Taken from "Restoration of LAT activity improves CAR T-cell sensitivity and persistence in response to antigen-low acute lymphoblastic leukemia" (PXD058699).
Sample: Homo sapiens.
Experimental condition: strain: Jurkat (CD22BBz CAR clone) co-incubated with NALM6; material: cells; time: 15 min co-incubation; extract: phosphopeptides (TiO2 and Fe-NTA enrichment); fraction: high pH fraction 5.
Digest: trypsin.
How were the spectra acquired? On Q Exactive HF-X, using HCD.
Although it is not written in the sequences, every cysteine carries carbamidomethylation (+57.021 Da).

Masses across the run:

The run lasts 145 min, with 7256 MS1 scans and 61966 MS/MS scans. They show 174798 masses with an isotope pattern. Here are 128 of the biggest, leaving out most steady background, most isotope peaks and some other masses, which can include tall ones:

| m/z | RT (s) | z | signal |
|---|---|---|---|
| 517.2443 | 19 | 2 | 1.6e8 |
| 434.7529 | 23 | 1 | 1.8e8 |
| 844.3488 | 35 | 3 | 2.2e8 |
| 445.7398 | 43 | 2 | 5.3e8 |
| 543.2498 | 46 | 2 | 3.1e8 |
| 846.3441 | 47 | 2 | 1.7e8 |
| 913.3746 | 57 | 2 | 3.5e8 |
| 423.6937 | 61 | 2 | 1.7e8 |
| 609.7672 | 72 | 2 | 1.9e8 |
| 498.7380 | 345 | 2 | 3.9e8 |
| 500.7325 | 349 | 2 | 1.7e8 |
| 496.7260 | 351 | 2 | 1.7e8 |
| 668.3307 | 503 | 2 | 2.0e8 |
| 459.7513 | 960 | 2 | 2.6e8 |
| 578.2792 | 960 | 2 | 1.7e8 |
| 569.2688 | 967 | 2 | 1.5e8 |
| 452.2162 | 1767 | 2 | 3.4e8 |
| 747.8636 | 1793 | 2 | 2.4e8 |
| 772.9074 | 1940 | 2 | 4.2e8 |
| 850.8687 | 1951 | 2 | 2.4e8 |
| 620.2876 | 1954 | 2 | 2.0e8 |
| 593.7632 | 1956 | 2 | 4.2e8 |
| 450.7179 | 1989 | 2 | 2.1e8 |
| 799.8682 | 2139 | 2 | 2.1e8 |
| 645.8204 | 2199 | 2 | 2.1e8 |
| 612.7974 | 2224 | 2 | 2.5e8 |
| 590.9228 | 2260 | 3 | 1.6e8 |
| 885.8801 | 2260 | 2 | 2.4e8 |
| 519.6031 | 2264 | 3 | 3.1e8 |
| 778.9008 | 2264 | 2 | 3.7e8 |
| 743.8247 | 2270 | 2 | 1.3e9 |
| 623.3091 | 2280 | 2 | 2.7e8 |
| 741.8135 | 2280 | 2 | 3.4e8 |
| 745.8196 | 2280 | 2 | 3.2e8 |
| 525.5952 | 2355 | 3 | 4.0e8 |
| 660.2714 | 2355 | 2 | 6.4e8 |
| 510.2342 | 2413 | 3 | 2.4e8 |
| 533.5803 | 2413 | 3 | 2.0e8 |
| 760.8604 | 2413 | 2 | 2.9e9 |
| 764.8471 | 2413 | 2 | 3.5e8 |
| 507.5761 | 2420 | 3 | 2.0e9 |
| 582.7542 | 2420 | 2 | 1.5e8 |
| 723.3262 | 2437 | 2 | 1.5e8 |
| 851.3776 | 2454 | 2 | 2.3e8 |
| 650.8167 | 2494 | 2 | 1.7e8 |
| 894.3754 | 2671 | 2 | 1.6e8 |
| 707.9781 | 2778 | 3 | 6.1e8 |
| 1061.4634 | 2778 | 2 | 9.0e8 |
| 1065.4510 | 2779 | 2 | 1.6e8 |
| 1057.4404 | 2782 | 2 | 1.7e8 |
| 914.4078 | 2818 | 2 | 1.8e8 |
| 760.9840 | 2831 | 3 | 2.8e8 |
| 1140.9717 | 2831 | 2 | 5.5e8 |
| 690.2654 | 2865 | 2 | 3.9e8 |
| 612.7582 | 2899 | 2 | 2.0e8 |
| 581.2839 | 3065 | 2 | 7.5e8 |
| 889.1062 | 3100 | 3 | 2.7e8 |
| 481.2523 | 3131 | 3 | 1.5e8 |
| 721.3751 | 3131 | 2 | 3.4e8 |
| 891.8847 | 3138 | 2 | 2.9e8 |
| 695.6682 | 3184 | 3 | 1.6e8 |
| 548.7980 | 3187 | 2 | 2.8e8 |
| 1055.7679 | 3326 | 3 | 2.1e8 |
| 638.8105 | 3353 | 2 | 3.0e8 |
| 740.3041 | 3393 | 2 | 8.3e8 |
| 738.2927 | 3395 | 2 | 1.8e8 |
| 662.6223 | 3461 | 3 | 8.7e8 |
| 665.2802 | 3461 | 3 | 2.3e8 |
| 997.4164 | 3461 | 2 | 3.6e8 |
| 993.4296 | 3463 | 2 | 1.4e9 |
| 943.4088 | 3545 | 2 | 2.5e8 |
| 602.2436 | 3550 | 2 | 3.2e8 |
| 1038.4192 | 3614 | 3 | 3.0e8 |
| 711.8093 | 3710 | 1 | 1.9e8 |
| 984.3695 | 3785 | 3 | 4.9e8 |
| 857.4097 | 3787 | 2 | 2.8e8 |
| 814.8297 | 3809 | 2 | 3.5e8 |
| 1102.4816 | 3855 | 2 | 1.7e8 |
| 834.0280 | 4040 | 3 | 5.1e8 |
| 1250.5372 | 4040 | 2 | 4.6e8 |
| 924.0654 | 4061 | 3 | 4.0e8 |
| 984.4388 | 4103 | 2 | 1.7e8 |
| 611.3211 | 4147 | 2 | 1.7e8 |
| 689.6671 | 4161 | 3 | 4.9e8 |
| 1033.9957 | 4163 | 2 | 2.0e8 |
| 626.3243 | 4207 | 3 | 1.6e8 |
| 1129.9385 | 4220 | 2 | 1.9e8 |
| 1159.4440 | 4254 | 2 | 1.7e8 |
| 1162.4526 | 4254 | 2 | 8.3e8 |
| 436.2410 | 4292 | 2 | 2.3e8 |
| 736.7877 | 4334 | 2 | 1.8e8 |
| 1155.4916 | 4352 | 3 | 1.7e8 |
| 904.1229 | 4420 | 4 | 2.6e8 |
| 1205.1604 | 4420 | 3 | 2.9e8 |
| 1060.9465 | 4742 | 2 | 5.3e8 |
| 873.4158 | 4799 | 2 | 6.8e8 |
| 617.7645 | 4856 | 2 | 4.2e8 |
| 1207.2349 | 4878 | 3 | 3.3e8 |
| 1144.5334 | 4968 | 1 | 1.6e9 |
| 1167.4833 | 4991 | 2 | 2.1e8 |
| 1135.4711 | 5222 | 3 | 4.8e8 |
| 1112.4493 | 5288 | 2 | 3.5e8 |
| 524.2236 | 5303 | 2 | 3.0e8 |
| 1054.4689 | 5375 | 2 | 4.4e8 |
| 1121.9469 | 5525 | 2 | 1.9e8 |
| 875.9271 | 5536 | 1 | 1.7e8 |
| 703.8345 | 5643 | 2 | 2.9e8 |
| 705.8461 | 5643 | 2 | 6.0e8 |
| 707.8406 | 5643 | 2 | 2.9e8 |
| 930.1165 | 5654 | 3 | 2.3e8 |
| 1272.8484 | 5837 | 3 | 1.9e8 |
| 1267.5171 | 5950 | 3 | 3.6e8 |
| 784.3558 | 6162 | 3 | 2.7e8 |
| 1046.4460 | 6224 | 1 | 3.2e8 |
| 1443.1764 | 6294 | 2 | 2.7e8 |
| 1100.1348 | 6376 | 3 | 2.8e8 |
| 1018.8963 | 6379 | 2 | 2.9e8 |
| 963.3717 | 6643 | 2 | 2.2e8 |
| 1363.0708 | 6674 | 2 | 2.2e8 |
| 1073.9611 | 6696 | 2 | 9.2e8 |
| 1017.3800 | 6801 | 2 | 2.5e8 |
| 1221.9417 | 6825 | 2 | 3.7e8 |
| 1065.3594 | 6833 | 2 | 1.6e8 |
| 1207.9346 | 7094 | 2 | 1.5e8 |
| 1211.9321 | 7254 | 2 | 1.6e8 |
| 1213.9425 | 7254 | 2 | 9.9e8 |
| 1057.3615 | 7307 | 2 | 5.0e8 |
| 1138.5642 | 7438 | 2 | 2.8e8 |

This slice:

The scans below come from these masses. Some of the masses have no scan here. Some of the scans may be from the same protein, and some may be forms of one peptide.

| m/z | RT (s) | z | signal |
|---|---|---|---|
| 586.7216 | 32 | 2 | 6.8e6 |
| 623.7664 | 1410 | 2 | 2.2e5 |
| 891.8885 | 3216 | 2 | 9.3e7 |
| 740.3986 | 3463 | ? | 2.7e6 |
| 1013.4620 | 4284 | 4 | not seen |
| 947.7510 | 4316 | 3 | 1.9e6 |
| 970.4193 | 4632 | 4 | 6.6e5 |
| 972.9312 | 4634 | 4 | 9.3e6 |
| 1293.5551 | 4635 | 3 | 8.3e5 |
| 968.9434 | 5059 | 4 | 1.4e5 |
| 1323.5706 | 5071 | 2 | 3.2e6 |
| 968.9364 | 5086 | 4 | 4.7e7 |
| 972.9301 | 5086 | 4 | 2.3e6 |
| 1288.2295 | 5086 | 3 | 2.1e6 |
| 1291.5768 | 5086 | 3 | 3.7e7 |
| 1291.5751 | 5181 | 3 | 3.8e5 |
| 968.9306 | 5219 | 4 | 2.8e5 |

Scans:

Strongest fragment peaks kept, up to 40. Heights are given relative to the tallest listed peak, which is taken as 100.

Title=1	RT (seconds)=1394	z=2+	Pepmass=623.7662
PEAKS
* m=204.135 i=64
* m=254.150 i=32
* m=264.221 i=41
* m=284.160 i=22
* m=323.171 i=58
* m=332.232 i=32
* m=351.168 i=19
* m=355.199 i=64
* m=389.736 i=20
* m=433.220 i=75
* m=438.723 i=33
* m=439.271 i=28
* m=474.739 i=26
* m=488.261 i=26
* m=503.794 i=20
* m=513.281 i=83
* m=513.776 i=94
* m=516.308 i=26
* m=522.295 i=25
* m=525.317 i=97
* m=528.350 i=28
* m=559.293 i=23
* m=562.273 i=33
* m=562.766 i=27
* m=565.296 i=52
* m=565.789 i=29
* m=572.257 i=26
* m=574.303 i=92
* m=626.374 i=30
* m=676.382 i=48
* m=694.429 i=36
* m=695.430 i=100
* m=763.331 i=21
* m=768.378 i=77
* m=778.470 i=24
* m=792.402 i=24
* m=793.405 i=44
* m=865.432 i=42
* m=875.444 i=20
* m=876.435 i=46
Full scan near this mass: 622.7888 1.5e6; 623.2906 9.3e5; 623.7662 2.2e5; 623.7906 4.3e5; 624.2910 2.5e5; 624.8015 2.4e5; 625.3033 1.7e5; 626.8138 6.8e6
ID: EAT[Phospho]PPVGCSSR[Label:13C(6)] 99%
Source protein: Pecanex-like protein 1 (PCNX1, Q96RV3)
Peak identities: [(433.220, "y8++"), (474.739, "y9-H3PO4++"), (572.257, "y5"), (768.378, "y7"), (865.432, "y8")]

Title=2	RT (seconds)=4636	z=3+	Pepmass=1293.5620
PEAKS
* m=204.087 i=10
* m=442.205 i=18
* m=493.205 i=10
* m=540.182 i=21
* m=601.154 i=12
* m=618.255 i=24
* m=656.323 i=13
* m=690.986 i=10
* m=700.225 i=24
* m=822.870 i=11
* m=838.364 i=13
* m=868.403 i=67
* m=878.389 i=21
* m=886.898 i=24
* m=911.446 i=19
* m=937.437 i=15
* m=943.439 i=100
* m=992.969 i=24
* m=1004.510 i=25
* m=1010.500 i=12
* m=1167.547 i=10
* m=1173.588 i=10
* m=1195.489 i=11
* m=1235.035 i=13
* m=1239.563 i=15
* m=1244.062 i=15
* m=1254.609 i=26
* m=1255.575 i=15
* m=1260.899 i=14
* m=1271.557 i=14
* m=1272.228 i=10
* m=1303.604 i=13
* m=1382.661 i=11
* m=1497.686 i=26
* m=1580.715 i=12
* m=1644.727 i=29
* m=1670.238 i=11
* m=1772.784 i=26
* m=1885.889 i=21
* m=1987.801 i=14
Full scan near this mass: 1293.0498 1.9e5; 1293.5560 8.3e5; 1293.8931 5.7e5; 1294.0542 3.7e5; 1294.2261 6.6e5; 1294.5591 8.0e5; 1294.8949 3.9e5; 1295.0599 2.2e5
ID: RTS[Phospho]DPSAAVNHVSSTTSLGENYEDDDLVNSDEVM[Oxidation]K 30% / RT[Phospho]SDPSAAVNHVSSTTSLGENYEDDDLVNSDEVM[Oxidation]K 30%
The doubt is over which residue is modified.
Source protein: Atlastin-2 (ATL2, Q8NHH9), if the peptide is right
Peak identities (best match): [(442.205, "b4-H3PO4"), (540.182, "b4"), (838.364, "y7"), (937.437, "y8"), (1260.899, "parent-H3PO4+++"), (1272.228, "parent-CH4SO+++"), (1670.238, "y31++"), (1987.801, "y17")]

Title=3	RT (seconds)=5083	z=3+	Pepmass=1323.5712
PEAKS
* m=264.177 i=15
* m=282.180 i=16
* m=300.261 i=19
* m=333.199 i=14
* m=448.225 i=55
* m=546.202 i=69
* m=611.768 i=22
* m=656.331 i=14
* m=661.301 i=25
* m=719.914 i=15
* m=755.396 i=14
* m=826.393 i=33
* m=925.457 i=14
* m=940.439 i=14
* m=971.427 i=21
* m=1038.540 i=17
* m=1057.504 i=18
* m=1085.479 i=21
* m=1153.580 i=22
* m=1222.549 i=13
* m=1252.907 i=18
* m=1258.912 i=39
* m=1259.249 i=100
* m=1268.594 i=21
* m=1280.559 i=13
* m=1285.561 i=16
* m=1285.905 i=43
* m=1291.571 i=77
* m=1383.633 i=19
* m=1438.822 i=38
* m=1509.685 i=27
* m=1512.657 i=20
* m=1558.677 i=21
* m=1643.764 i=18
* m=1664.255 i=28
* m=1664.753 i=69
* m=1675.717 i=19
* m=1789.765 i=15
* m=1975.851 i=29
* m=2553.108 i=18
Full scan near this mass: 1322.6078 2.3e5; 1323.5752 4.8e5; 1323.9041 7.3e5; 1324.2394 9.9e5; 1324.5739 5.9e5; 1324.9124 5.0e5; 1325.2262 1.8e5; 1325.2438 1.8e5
ID: R[Label:13C(6)]TS[Phospho]DPSAAVNHVSS[Phospho]TTSLGENYEDDDLVNSDEVM[Oxidation]K[Label:2H(4)] 10% / R[Label:13C(6)]TS[Phospho]DPSAAVNHVS[Phospho]STTSLGENYEDDDLVNSDEVM[Oxidation]K[Label:2H(4)] 10% / R[Label:13C(6)]TS[Phospho]DPSAAVNHVSSTTSLGENYEDDDLVNS[Phospho]DEVM[Oxidation]K[Label:2H(4)] 10% / R[Label:13C(6)]TS[Phospho]DPSAAVNHVSSTTS[Phospho]LGENYEDDDLVNSDEVM[Oxidation]K[Label:2H(4)] 10%
The doubt is over which residue is modified.
Source protein: Atlastin-2 (ATL2, Q8NHH9), if the peptide is right
Peak identities (best match): [(264.177, "b2"), (333.199, "b3-H3PO4"), (448.225, "b4-H3PO4"), (546.202, "b4"), (611.768, "b11++"), (661.301, "b12++"), (940.439, "b18-H3PO4++"), (971.427, "b9"), (1085.479, "b10"), (1222.549, "b11")]

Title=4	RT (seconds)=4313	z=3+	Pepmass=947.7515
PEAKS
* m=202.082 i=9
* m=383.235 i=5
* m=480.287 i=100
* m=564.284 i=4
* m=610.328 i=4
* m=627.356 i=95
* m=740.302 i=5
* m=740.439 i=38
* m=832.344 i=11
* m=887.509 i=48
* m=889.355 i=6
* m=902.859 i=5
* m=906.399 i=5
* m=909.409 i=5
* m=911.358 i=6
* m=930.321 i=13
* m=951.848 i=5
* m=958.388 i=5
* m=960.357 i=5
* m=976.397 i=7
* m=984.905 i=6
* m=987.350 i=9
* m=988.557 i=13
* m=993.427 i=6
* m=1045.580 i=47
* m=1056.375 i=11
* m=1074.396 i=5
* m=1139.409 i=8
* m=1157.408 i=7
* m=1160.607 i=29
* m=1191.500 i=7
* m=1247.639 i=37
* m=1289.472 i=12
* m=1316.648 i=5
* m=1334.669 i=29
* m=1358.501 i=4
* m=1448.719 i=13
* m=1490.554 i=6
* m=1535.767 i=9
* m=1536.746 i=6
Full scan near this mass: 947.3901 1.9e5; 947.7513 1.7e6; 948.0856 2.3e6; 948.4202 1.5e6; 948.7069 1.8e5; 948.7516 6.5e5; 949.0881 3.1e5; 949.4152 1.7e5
ID: QGSR[Label:13C(6)]ES[Phospho]TDGSTNSNSSDGTFIFPTTR[Label:13C(6)] 65% / QGSR[Label:13C(6)]EST[Phospho]DGSTNSNSSDGTFIFPTTR[Label:13C(6)] 15% / QGS[Phospho]R[Label:13C(6)]ESTDGSTNSNSSDGTFIFPTTR[Label:13C(6)] 10% / QGSR[Label:13C(6)]ESTDGS[Phospho]TNSNSSDGTFIFPTTR[Label:13C(6)] 5%
The doubt is over which residue is modified.
Source protein: Regulating synaptic membrane exocytosis protein 3 (RIMS3, Q9UJD0)
Peak identities (best match): [(202.082, "int. NS"), (383.235, "y3"), (480.287, "y4"), (564.284, "b5"), (610.328, "y5-NH3"), (627.356, "y5"), (740.439, "y6"), (887.509, "y7"), (906.399, "b9-H3PO4"), (987.350, "b9-NH3"), (988.557, "y8"), (993.427, "b10-H3PO4"), (1045.580, "y9"), (1160.607, "y10"), (1247.639, "y11"), (1289.472, "b12-NH3"), (1316.648, "y12-H2O"), (1334.669, "y12"), (1448.719, "y13"), (1490.554, "b14-NH3")]

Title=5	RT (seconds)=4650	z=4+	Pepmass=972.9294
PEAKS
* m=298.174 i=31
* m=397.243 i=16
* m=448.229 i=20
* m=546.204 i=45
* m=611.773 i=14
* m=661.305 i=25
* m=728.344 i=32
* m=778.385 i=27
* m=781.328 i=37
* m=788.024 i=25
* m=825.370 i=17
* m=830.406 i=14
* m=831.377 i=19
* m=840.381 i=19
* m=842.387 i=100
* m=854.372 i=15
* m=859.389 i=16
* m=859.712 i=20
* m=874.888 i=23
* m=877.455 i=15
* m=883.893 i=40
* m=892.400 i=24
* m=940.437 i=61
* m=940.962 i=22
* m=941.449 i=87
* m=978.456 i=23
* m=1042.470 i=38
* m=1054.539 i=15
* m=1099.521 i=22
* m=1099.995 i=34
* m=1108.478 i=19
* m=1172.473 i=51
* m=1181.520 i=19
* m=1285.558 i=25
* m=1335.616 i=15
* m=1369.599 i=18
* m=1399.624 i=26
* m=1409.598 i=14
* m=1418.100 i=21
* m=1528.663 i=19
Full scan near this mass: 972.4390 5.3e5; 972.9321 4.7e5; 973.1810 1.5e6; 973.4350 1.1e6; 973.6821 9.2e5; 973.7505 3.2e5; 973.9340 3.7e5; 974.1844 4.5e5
ID: R[Label:13C(6)]TS[Phospho]DPSAAVNHVSSTTSLGENYEDDDLVNSDEVM[Oxidation]K[Label:2H(4)] 55% / R[Label:13C(6)]T[Phospho]SDPSAAVNHVSSTTSLGENYEDDDLVNSDEVM[Oxidation]K[Label:2H(4)] 35%
The doubt is over which residue is modified.
Source protein: Atlastin-2 (ATL2, Q8NHH9)
Peak identities (best match): [(298.174, "y2"), (397.243, "y3"), (448.229, "b4-H3PO4"), (546.204, "b4"), (611.773, "b11++"), (661.305, "b12++"), (728.344, "y6"), (778.385, "y7-CH4SO"), (825.370, "y7-NH3"), (840.381, "b16-H2O++"), (842.387, "y7"), (877.455, "y8-CH4SO"), (883.893, "b17-H2O++"), (940.437, "b18-H2O++"), (941.449, "y8"), (1042.470, "b20++"), (1054.539, "y9"), (1335.616, "y12-CH4SO"), (1399.624, "y12"), (1418.100, "b26++"), (1528.663, "y13")]

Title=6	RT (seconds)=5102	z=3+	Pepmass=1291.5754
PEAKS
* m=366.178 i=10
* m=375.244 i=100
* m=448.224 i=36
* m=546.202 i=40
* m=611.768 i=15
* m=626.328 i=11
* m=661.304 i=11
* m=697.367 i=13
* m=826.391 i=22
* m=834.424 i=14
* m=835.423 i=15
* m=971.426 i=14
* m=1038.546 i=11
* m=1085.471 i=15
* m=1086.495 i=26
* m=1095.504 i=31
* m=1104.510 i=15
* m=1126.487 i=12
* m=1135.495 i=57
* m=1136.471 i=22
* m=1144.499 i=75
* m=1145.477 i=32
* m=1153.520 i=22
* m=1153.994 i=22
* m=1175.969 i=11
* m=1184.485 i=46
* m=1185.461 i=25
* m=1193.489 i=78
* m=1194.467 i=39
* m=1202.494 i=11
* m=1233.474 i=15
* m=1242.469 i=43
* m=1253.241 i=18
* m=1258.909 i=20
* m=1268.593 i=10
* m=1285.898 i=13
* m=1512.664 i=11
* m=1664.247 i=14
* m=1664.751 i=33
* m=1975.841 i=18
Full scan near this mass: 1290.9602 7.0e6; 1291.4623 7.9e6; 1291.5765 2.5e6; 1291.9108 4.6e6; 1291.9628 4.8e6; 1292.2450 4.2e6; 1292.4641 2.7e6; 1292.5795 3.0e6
ID: R[Label:13C(6)]T[Phospho]SDPSAAVNHVSSTTSLGENYEDDDLVNSDEVMK[Label:2H(4)] 50% / R[Label:13C(6)]TS[Phospho]DPSAAVNHVSSTTSLGENYEDDDLVNSDEVMK[Label:2H(4)] 40%
The doubt is over which residue is modified.
Source protein: Atlastin-2 (ATL2, Q8NHH9)
Peak identities (best match): [(448.224, "b4-H3PO4"), (546.202, "b4"), (611.768, "b11++"), (661.304, "b12++"), (826.391, "y7"), (971.426, "b9"), (1038.546, "y9"), (1085.471, "b10"), (1258.909, "parent-H3PO4+++"), (1268.593, "y11"), (1285.898, "parent-NH3+++"), (1512.664, "y13"), (1664.247, "y31++"), (1664.751, "y31++ isotope"), (1975.841, "y17")]

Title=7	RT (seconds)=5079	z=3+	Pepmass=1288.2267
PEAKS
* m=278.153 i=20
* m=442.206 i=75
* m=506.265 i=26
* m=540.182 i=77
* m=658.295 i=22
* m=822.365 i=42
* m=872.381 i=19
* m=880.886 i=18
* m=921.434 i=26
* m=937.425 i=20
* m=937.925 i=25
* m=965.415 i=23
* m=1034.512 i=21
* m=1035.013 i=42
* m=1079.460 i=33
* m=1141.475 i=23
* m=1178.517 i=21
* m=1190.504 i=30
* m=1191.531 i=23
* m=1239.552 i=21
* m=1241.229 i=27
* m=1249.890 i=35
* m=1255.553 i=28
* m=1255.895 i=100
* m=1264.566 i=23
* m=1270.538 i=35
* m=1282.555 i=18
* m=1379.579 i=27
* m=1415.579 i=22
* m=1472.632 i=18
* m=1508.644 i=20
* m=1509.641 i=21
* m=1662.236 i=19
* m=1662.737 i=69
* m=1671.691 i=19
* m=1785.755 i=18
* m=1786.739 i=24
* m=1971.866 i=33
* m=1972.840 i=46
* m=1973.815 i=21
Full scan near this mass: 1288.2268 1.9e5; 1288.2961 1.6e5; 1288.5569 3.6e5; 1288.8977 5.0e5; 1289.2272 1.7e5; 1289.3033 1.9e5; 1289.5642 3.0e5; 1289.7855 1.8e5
ID: RTS[Phospho]DPSAAVNHVSSTTSLGENYEDDDLVNSDEVMK 45% / RT[Phospho]SDPSAAVNHVSSTTSLGENYEDDDLVNSDEVMK 45%
The doubt is over which residue is modified.
Source protein: Atlastin-2 (ATL2, Q8NHH9)
Peak identities (best match): [(278.153, "y2"), (442.206, "b4-H3PO4"), (506.265, "y4"), (540.182, "b4"), (658.295, "b12++"), (822.365, "y7"), (880.886, "b17-H2O++"), (921.434, "y8"), (937.425, "b18-H2O++"), (937.925, "b18-NH3++"), (965.415, "b9"), (1034.512, "y9"), (1079.460, "b10"), (1178.517, "y21-H2O++"), (1255.553, "parent-H3PO4+++"), (1255.895, "parent-H3PO4+++ isotope"), (1264.566, "y11"), (1282.555, "parent-NH3+++"), (1379.579, "y12"), (1472.632, "b14-NH3"), (1508.644, "y13"), (1509.641, "y13 isotope"), (1662.236, "y31++"), (1662.737, "y31++ isotope"), (1671.691, "y14"), (1785.755, "y15")]

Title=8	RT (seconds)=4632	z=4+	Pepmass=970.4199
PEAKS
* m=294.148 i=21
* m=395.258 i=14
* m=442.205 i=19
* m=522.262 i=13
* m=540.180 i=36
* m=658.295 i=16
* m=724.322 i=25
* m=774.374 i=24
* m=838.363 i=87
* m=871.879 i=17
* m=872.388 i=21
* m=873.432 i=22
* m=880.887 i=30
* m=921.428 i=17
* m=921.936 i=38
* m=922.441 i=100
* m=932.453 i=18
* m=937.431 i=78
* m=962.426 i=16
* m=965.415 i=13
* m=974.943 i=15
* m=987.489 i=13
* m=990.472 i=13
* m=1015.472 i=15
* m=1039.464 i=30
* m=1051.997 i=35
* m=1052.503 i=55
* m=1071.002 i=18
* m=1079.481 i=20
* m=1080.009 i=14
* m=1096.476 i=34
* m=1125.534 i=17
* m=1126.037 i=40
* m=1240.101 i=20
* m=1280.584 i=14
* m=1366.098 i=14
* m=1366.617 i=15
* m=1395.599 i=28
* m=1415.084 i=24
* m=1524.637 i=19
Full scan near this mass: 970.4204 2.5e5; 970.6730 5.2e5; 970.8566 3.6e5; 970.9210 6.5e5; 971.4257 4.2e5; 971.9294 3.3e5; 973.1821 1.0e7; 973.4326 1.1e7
ID: RTS[Phospho]DPSAAVNHVSSTTSLGENYEDDDLVNSDEVM[Oxidation]K 55% / RT[Phospho]SDPSAAVNHVSSTTSLGENYEDDDLVNSDEVM[Oxidation]K 30%
The doubt is over which residue is modified.
Source protein: Atlastin-2 (ATL2, Q8NHH9)
Peak identities (best match): [(294.148, "y2"), (442.205, "b4-H3PO4"), (522.262, "y4"), (540.180, "b4"), (658.295, "b12++"), (724.322, "y6"), (838.363, "y7"), (873.432, "y8-CH4SO"), (880.887, "b17-H2O++"), (937.431, "y8"), (965.415, "b9"), (974.943, "b19++"), (990.472, "b20-H3PO4++"), (1039.464, "b20++"), (1096.476, "b21++"), (1280.584, "y11"), (1366.098, "b26-H3PO4++"), (1395.599, "y12"), (1415.084, "b26++"), (1524.637, "y13")]

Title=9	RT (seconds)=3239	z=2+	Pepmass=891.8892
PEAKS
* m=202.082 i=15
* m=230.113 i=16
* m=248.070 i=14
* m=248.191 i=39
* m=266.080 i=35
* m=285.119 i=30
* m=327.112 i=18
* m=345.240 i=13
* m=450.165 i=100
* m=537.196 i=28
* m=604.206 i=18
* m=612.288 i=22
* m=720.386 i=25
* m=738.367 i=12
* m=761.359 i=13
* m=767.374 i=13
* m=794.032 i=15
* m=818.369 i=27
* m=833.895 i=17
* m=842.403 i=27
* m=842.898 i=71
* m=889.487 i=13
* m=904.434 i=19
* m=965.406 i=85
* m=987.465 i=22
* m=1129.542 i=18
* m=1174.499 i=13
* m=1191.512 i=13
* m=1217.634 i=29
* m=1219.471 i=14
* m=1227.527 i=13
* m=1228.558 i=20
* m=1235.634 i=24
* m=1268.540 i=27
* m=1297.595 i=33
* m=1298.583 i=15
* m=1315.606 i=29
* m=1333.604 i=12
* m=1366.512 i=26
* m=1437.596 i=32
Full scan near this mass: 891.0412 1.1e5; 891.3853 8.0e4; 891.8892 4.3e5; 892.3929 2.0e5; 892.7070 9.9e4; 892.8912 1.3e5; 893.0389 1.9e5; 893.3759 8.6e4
ID: R[Label:13C(6)]LSQSS[Phospho]LESATSPSCS 35% / R[Label:13C(6)]LS[Phospho]QSSLESATSPSCS 30% / R[Label:13C(6)]LSQS[Phospho]SLESATSPSCS 20%
The doubt is over which residue is modified.
Source protein: Regulating synaptic membrane exocytosis protein 3 (RIMS3, Q9UJD0)
Peak identities (best match): [(248.070, "y2-H2O"), (266.080, "y2"), (450.165, "y4"), (537.196, "y5"), (842.898, "parent-H3PO4++"), (889.487, "b8-H3PO4"), (987.465, "b8"), (1228.558, "b11-H2O"), (1235.634, "b12-H3PO4"), (1315.606, "b12-H2O"), (1333.604, "b12")]

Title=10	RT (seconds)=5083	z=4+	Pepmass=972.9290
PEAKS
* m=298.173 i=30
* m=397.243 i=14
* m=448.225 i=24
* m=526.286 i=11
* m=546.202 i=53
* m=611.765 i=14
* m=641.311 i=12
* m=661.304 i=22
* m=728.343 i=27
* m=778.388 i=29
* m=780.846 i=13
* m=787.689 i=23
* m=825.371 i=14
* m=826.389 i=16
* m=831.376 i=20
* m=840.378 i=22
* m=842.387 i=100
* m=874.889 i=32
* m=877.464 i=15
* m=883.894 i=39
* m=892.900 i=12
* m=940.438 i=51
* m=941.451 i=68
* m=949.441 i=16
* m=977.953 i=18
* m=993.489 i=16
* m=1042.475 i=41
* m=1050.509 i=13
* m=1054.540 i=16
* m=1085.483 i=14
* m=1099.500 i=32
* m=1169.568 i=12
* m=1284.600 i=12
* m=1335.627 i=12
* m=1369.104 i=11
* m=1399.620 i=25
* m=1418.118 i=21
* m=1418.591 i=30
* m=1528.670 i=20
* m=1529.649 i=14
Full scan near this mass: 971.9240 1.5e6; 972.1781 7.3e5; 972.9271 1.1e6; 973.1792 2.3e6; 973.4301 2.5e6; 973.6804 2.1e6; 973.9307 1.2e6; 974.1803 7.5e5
ID: R[Label:13C(6)]TS[Phospho]DPSAAVNHVSSTTSLGENYEDDDLVNSDEVM[Oxidation]K[Label:2H(4)] 60% / R[Label:13C(6)]T[Phospho]SDPSAAVNHVSSTTSLGENYEDDDLVNSDEVM[Oxidation]K[Label:2H(4)] 35%
The doubt is over which residue is modified.
Source protein: Atlastin-2 (ATL2, Q8NHH9)
Peak identities (best match): [(298.173, "y2"), (397.243, "y3"), (448.225, "b4-H3PO4"), (526.286, "y4"), (546.202, "b4"), (611.765, "b11++"), (641.311, "y5"), (661.304, "b12++"), (728.343, "y6"), (778.388, "y7-CH4SO"), (787.689, "b22+++"), (840.378, "b16-H2O++"), (842.387, "y7"), (883.894, "b17-H2O++"), (892.900, "b17++"), (940.438, "b18-H2O++"), (941.451, "y8"), (949.441, "b18++"), (977.953, "b19++"), (993.489, "b20-H3PO4++"), (1042.475, "b20++"), (1050.509, "b21-H3PO4++"), (1054.540, "y9"), (1085.483, "b10"), (1099.500, "b21++"), (1169.568, "y10"), (1284.600, "y11"), (1335.627, "y12-CH4SO"), (1369.104, "b26-H3PO4++"), (1399.620, "y12"), (1528.670, "y13")]

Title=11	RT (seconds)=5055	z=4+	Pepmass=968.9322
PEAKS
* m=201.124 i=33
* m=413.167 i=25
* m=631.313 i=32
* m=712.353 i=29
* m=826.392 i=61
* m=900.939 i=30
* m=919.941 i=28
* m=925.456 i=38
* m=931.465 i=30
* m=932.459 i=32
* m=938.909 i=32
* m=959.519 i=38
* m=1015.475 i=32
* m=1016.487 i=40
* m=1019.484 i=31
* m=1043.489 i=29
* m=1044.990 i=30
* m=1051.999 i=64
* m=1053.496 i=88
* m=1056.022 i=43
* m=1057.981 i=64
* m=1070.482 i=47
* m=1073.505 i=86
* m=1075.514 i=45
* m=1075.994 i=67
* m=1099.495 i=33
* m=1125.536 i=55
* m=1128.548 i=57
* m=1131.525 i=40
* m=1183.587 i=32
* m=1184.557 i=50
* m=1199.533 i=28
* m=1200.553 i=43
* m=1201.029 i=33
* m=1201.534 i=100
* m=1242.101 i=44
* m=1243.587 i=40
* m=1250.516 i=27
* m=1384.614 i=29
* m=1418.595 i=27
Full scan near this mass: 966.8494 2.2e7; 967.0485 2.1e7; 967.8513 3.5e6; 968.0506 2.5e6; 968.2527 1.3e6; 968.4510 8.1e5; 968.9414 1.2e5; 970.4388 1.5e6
ID: R[Label:13C(6)]TSDPSAAVNHVS[Phospho]STTSLGENYEDDDLVNSDEVMK[Label:2H(4)] 15% / R[Label:13C(6)]TSDPSAAVNHVSS[Phospho]TTSLGENYEDDDLVNSDEVMK[Label:2H(4)] 10% / R[Label:13C(6)]TSDPSAAVNHVSSTTS[Phospho]LGENYEDDDLVNSDEVMK[Label:2H(4)] 10% / R[Label:13C(6)]TSDPSAAVNHVSST[Phospho]TSLGENYEDDDLVNSDEVMK[Label:2H(4)] 5%
The doubt is over which residue is modified.
Source protein: Atlastin-2 (ATL2, Q8NHH9), if the peptide is right
Peak identities (best match): [(712.353, "y6"), (826.392, "y7"), (925.456, "y8"), (1099.495, "b21++"), (1125.536, "b11-NH3")]

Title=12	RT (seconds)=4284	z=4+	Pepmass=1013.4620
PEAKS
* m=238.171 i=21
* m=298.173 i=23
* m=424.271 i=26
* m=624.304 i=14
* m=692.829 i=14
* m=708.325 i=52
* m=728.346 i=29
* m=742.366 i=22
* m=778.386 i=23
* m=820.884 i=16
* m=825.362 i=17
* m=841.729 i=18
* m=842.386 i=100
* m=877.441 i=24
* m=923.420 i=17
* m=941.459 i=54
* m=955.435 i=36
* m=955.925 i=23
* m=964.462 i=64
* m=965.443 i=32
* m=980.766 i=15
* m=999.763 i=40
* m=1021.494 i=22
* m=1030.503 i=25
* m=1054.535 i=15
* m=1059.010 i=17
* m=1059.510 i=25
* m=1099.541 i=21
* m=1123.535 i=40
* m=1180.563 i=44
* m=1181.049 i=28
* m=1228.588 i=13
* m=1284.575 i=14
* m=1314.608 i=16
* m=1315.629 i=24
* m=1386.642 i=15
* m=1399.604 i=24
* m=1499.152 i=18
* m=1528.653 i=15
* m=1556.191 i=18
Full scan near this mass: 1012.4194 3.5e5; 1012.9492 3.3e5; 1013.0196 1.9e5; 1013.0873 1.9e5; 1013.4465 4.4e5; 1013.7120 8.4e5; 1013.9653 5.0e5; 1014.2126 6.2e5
ID: R[Label:13C(6)]R[Label:13C(6)]TS[Phospho]DPSAAVNHVSSTTSLGENYEDDDLVNSDEVM[Oxidation]K[Label:2H(4)] 50% / R[Label:13C(6)]R[Label:13C(6)]T[Phospho]SDPSAAVNHVSSTTSLGENYEDDDLVNSDEVM[Oxidation]K[Label:2H(4)] 35% / R[Label:13C(6)]R[Label:13C(6)]TSDPS[Phospho]AAVNHVSSTTSLGENYEDDDLVNSDEVM[Oxidation]K[Label:2H(4)] 5%
The doubt is over which residue is modified.
Source protein: Atlastin-2 (ATL2, Q8NHH9)
Peak identities (best match): [(298.173, "y2"), (624.304, "b11++"), (692.829, "b12++"), (708.325, "b5"), (728.346, "y6"), (742.366, "b13++"), (778.386, "y7-CH4SO"), (820.884, "b15-NH3++"), (825.362, "y7-NH3"), (841.729, "b23+++"), (842.386, "y7"), (941.459, "y8"), (965.443, "b18-NH3++"), (999.763, "b27+++"), (1021.494, "b19-H2O++"), (1030.503, "b19++"), (1054.535, "y9"), (1059.010, "b20++"), (1059.510, "b20++ isotope"), (1123.535, "b21++"), (1180.563, "b22++"), (1284.575, "y11"), (1399.604, "y12"), (1499.152, "b27++"), (1528.653, "y13")]

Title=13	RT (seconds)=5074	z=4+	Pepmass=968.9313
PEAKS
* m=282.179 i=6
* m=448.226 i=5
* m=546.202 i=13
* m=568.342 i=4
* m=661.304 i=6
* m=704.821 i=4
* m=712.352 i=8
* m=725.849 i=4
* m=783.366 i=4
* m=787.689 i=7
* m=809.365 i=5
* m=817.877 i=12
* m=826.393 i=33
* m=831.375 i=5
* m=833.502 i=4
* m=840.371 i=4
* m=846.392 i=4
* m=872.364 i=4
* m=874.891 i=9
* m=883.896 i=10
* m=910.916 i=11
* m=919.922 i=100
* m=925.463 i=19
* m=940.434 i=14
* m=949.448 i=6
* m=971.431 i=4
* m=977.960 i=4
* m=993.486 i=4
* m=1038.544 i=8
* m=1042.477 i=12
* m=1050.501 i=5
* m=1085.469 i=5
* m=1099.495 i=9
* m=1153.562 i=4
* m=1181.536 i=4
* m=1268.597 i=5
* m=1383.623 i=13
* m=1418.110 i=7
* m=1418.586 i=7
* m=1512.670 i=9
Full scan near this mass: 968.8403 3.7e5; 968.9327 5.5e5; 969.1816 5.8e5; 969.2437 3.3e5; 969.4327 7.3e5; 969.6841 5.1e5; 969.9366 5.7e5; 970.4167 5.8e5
ID: R[Label:13C(6)]TS[Phospho]DPSAAVNHVSSTTSLGENYEDDDLVNSDEVMK[Label:2H(4)] 55% / R[Label:13C(6)]T[Phospho]SDPSAAVNHVSSTTSLGENYEDDDLVNSDEVMK[Label:2H(4)] 40%
The doubt is over which residue is modified.
Source protein: Atlastin-2 (ATL2, Q8NHH9)
Peak identities (best match): [(282.179, "y2"), (448.226, "b4-H3PO4"), (546.202, "b4"), (661.304, "b12++"), (704.821, "b13++"), (712.352, "y6"), (787.689, "b22+++"), (809.365, "y7-NH3"), (826.393, "y7"), (840.371, "b16-H2O++"), (872.364, "b8"), (883.896, "b17-H2O++"), (925.463, "y8"), (940.434, "b18-H2O++"), (949.448, "b18++"), (971.431, "b9"), (977.960, "b19++"), (993.486, "b20-H3PO4++"), (1038.544, "y9"), (1042.477, "b20++"), (1050.501, "b21-H3PO4++"), (1085.469, "b10"), (1099.495, "b21++"), (1153.562, "y10"), (1268.597, "y11"), (1383.623, "y12"), (1512.670, "y13")]

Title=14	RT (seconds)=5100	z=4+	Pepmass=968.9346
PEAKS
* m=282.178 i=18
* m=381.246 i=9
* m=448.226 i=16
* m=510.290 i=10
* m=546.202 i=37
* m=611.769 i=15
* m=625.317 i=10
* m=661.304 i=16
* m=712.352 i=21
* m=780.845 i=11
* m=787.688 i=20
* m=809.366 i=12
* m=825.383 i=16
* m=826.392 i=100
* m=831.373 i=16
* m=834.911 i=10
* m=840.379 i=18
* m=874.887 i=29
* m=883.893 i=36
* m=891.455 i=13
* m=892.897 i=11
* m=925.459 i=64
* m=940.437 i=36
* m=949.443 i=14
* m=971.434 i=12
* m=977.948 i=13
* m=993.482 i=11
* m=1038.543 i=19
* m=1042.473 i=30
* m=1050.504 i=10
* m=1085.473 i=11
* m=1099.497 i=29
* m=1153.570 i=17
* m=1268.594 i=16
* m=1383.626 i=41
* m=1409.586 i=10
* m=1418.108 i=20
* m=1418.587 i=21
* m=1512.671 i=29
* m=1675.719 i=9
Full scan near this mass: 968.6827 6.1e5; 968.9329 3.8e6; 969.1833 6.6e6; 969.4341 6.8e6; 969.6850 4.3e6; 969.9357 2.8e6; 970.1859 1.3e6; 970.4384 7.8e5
ID: R[Label:13C(6)]TS[Phospho]DPSAAVNHVSSTTSLGENYEDDDLVNSDEVMK[Label:2H(4)] 60% / R[Label:13C(6)]T[Phospho]SDPSAAVNHVSSTTSLGENYEDDDLVNSDEVMK[Label:2H(4)] 35%
The doubt is over which residue is modified.
Source protein: Atlastin-2 (ATL2, Q8NHH9)
Peak identities (best match): [(282.178, "y2"), (381.246, "y3"), (448.226, "b4-H3PO4"), (510.290, "y4"), (546.202, "b4"), (611.769, "b11++"), (625.317, "y5"), (661.304, "b12++"), (712.352, "y6"), (787.688, "b22+++"), (809.366, "y7-NH3"), (826.392, "y7"), (840.379, "b16-H2O++"), (883.893, "b17-H2O++"), (892.897, "b17++"), (925.459, "y8"), (940.437, "b18-H2O++"), (949.443, "b18++"), (971.434, "b9"), (977.948, "b19++"), (993.482, "b20-H3PO4++"), (1038.543, "y9"), (1042.473, "b20++"), (1050.504, "b21-H3PO4++"), (1085.473, "b10"), (1099.497, "b21++"), (1153.570, "y10"), (1268.594, "y11"), (1383.626, "y12"), (1409.586, "b26-NH3++"), (1512.671, "y13"), (1675.719, "y14")]

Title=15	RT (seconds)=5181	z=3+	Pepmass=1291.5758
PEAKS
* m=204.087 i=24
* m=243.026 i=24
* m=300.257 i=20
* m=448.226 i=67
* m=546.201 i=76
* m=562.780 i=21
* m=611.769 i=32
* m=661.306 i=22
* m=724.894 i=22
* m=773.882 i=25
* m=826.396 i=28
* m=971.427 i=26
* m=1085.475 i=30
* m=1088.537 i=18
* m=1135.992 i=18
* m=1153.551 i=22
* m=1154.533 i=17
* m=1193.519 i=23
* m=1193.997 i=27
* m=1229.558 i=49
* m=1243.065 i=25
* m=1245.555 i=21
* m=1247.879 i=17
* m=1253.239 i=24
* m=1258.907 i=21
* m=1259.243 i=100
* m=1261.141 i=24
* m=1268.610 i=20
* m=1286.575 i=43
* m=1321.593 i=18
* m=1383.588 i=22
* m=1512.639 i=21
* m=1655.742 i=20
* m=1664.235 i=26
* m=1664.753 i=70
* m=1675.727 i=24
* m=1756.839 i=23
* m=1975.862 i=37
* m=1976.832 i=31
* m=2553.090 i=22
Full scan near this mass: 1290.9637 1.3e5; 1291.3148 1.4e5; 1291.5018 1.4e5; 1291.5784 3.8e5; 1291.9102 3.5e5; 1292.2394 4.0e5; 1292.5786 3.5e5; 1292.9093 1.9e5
ID: R[Label:13C(6)]TS[Phospho]DPSAAVNHVSSTTSLGENYEDDDLVNSDEVMK[Label:2H(4)] 45% / R[Label:13C(6)]T[Phospho]SDPSAAVNHVSSTTSLGENYEDDDLVNSDEVMK[Label:2H(4)] 45%
The doubt is over which residue is modified.
Source protein: Atlastin-2 (ATL2, Q8NHH9)
Peak identities (best match): [(448.226, "b4-H3PO4"), (546.201, "b4"), (562.780, "b11-H3PO4++"), (611.769, "b11++"), (661.306, "b12++"), (826.396, "y7"), (971.427, "b9"), (1085.475, "b10"), (1153.551, "y10"), (1245.555, "b23++"), (1258.907, "parent-H3PO4+++"), (1268.610, "y11"), (1321.593, "b12"), (1512.639, "y13"), (1655.742, "y31-NH3++"), (1664.235, "y31++"), (1675.727, "y14"), (1975.862, "y17")]

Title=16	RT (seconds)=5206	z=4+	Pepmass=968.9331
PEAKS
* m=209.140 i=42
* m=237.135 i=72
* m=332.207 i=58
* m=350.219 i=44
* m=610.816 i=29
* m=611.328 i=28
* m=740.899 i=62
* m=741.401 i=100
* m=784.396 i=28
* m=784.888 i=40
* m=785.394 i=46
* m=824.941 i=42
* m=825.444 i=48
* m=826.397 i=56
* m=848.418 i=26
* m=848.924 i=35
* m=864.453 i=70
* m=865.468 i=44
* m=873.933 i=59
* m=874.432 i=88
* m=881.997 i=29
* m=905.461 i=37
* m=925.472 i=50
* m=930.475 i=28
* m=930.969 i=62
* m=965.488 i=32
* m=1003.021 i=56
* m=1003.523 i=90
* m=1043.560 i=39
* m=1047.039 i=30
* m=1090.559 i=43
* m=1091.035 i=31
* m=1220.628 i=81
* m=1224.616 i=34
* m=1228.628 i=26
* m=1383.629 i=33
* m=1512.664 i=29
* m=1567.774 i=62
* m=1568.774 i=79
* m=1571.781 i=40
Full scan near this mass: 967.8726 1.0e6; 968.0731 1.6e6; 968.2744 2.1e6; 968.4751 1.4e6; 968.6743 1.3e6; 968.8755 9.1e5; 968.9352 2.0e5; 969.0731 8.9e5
ID: no confident match

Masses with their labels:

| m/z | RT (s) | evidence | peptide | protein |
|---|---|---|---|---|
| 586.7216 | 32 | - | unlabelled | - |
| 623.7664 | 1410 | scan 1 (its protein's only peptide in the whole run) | EAT[Phospho]PPVGCSSR[Label:13C(6)] | PCNX1 (rests on one peptide) |
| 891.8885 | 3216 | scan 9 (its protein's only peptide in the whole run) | R[Label:13C(6)]LSQSS[Phospho]LESATSPSCS (site uncertain) | RIMS3 (rests on one peptide) |
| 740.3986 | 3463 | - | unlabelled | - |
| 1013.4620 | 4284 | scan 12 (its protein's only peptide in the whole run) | R[Label:13C(6)]R[Label:13C(6)]TS[Phospho]DPSAAVNHVSSTTSLGENYEDDDLVNSDEVM[Oxidation]K[Label:2H(4)] (site uncertain) | ATL2 (rests on one peptide) |
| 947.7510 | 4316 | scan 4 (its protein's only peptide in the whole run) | QGSR[Label:13C(6)]ES[Phospho]TDGSTNSNSSDGTFIFPTTR[Label:13C(6)] (site uncertain) | RIMS3 (rests on one peptide) |
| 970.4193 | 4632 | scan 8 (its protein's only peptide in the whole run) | RTS[Phospho]DPSAAVNHVSSTTSLGENYEDDDLVNSDEVM[Oxidation]K (site uncertain) | ATL2 (rests on one peptide) |
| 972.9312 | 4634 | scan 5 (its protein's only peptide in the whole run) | R[Label:13C(6)]TS[Phospho]DPSAAVNHVSSTTSLGENYEDDDLVNSDEVM[Oxidation]K[Label:2H(4)] (site uncertain) | ATL2 (rests on one peptide) |
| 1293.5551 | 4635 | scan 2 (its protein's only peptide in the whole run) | RTS[Phospho]DPSAAVNHVSSTTSLGENYEDDDLVNSDEVM[Oxidation]K (only a guess) | ATL2, if the peptide is right (rests on one peptide) |
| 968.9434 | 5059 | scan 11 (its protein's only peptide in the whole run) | R[Label:13C(6)]TSDPSAAVNHVS[Phospho]STTSLGENYEDDDLVNSDEVMK[Label:2H(4)] (only a guess) | ATL2, if the peptide is right (rests on one peptide) |
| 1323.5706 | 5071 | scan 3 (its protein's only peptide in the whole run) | R[Label:13C(6)]TS[Phospho]DPSAAVNHVSS[Phospho]TTSLGENYEDDDLVNSDEVM[Oxidation]K[Label:2H(4)] (only a guess) | ATL2, if the peptide is right (rests on one peptide) |
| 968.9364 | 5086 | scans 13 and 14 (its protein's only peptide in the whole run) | R[Label:13C(6)]TS[Phospho]DPSAAVNHVSSTTSLGENYEDDDLVNSDEVMK[Label:2H(4)] (site uncertain) | ATL2 (rests on one peptide) |
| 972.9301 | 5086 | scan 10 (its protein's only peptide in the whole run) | R[Label:13C(6)]TS[Phospho]DPSAAVNHVSSTTSLGENYEDDDLVNSDEVM[Oxidation]K[Label:2H(4)] (site uncertain) | ATL2 (rests on one peptide) |
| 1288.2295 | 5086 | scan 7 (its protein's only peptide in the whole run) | RTS[Phospho]DPSAAVNHVSSTTSLGENYEDDDLVNSDEVMK (site uncertain) | ATL2 (rests on one peptide) |
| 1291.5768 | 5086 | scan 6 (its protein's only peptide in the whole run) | R[Label:13C(6)]T[Phospho]SDPSAAVNHVSSTTSLGENYEDDDLVNSDEVMK[Label:2H(4)] (site uncertain) | ATL2 (rests on one peptide) |
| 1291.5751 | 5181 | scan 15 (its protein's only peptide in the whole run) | R[Label:13C(6)]TS[Phospho]DPSAAVNHVSSTTSLGENYEDDDLVNSDEVMK[Label:2H(4)] (site uncertain) | ATL2 (rests on one peptide) |
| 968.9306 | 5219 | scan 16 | unlabelled | - |

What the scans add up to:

- Scans 4 and 9: 2 peptides of Regulating synaptic membrane exocytosis protein 3 (RIMS3, Q9UJD0). These scans cover residues 102-127 and 293-308 of its 308 residues.
- Scans 5, 6, 7, 8, 10, 12, 13, 14 and 15: 2 peptides of Atlastin-2 (ATL2, Q8NHH9). These scans cover residues 21-56 of its 583 residues. Scans 2, 3 and 11 may belong here too.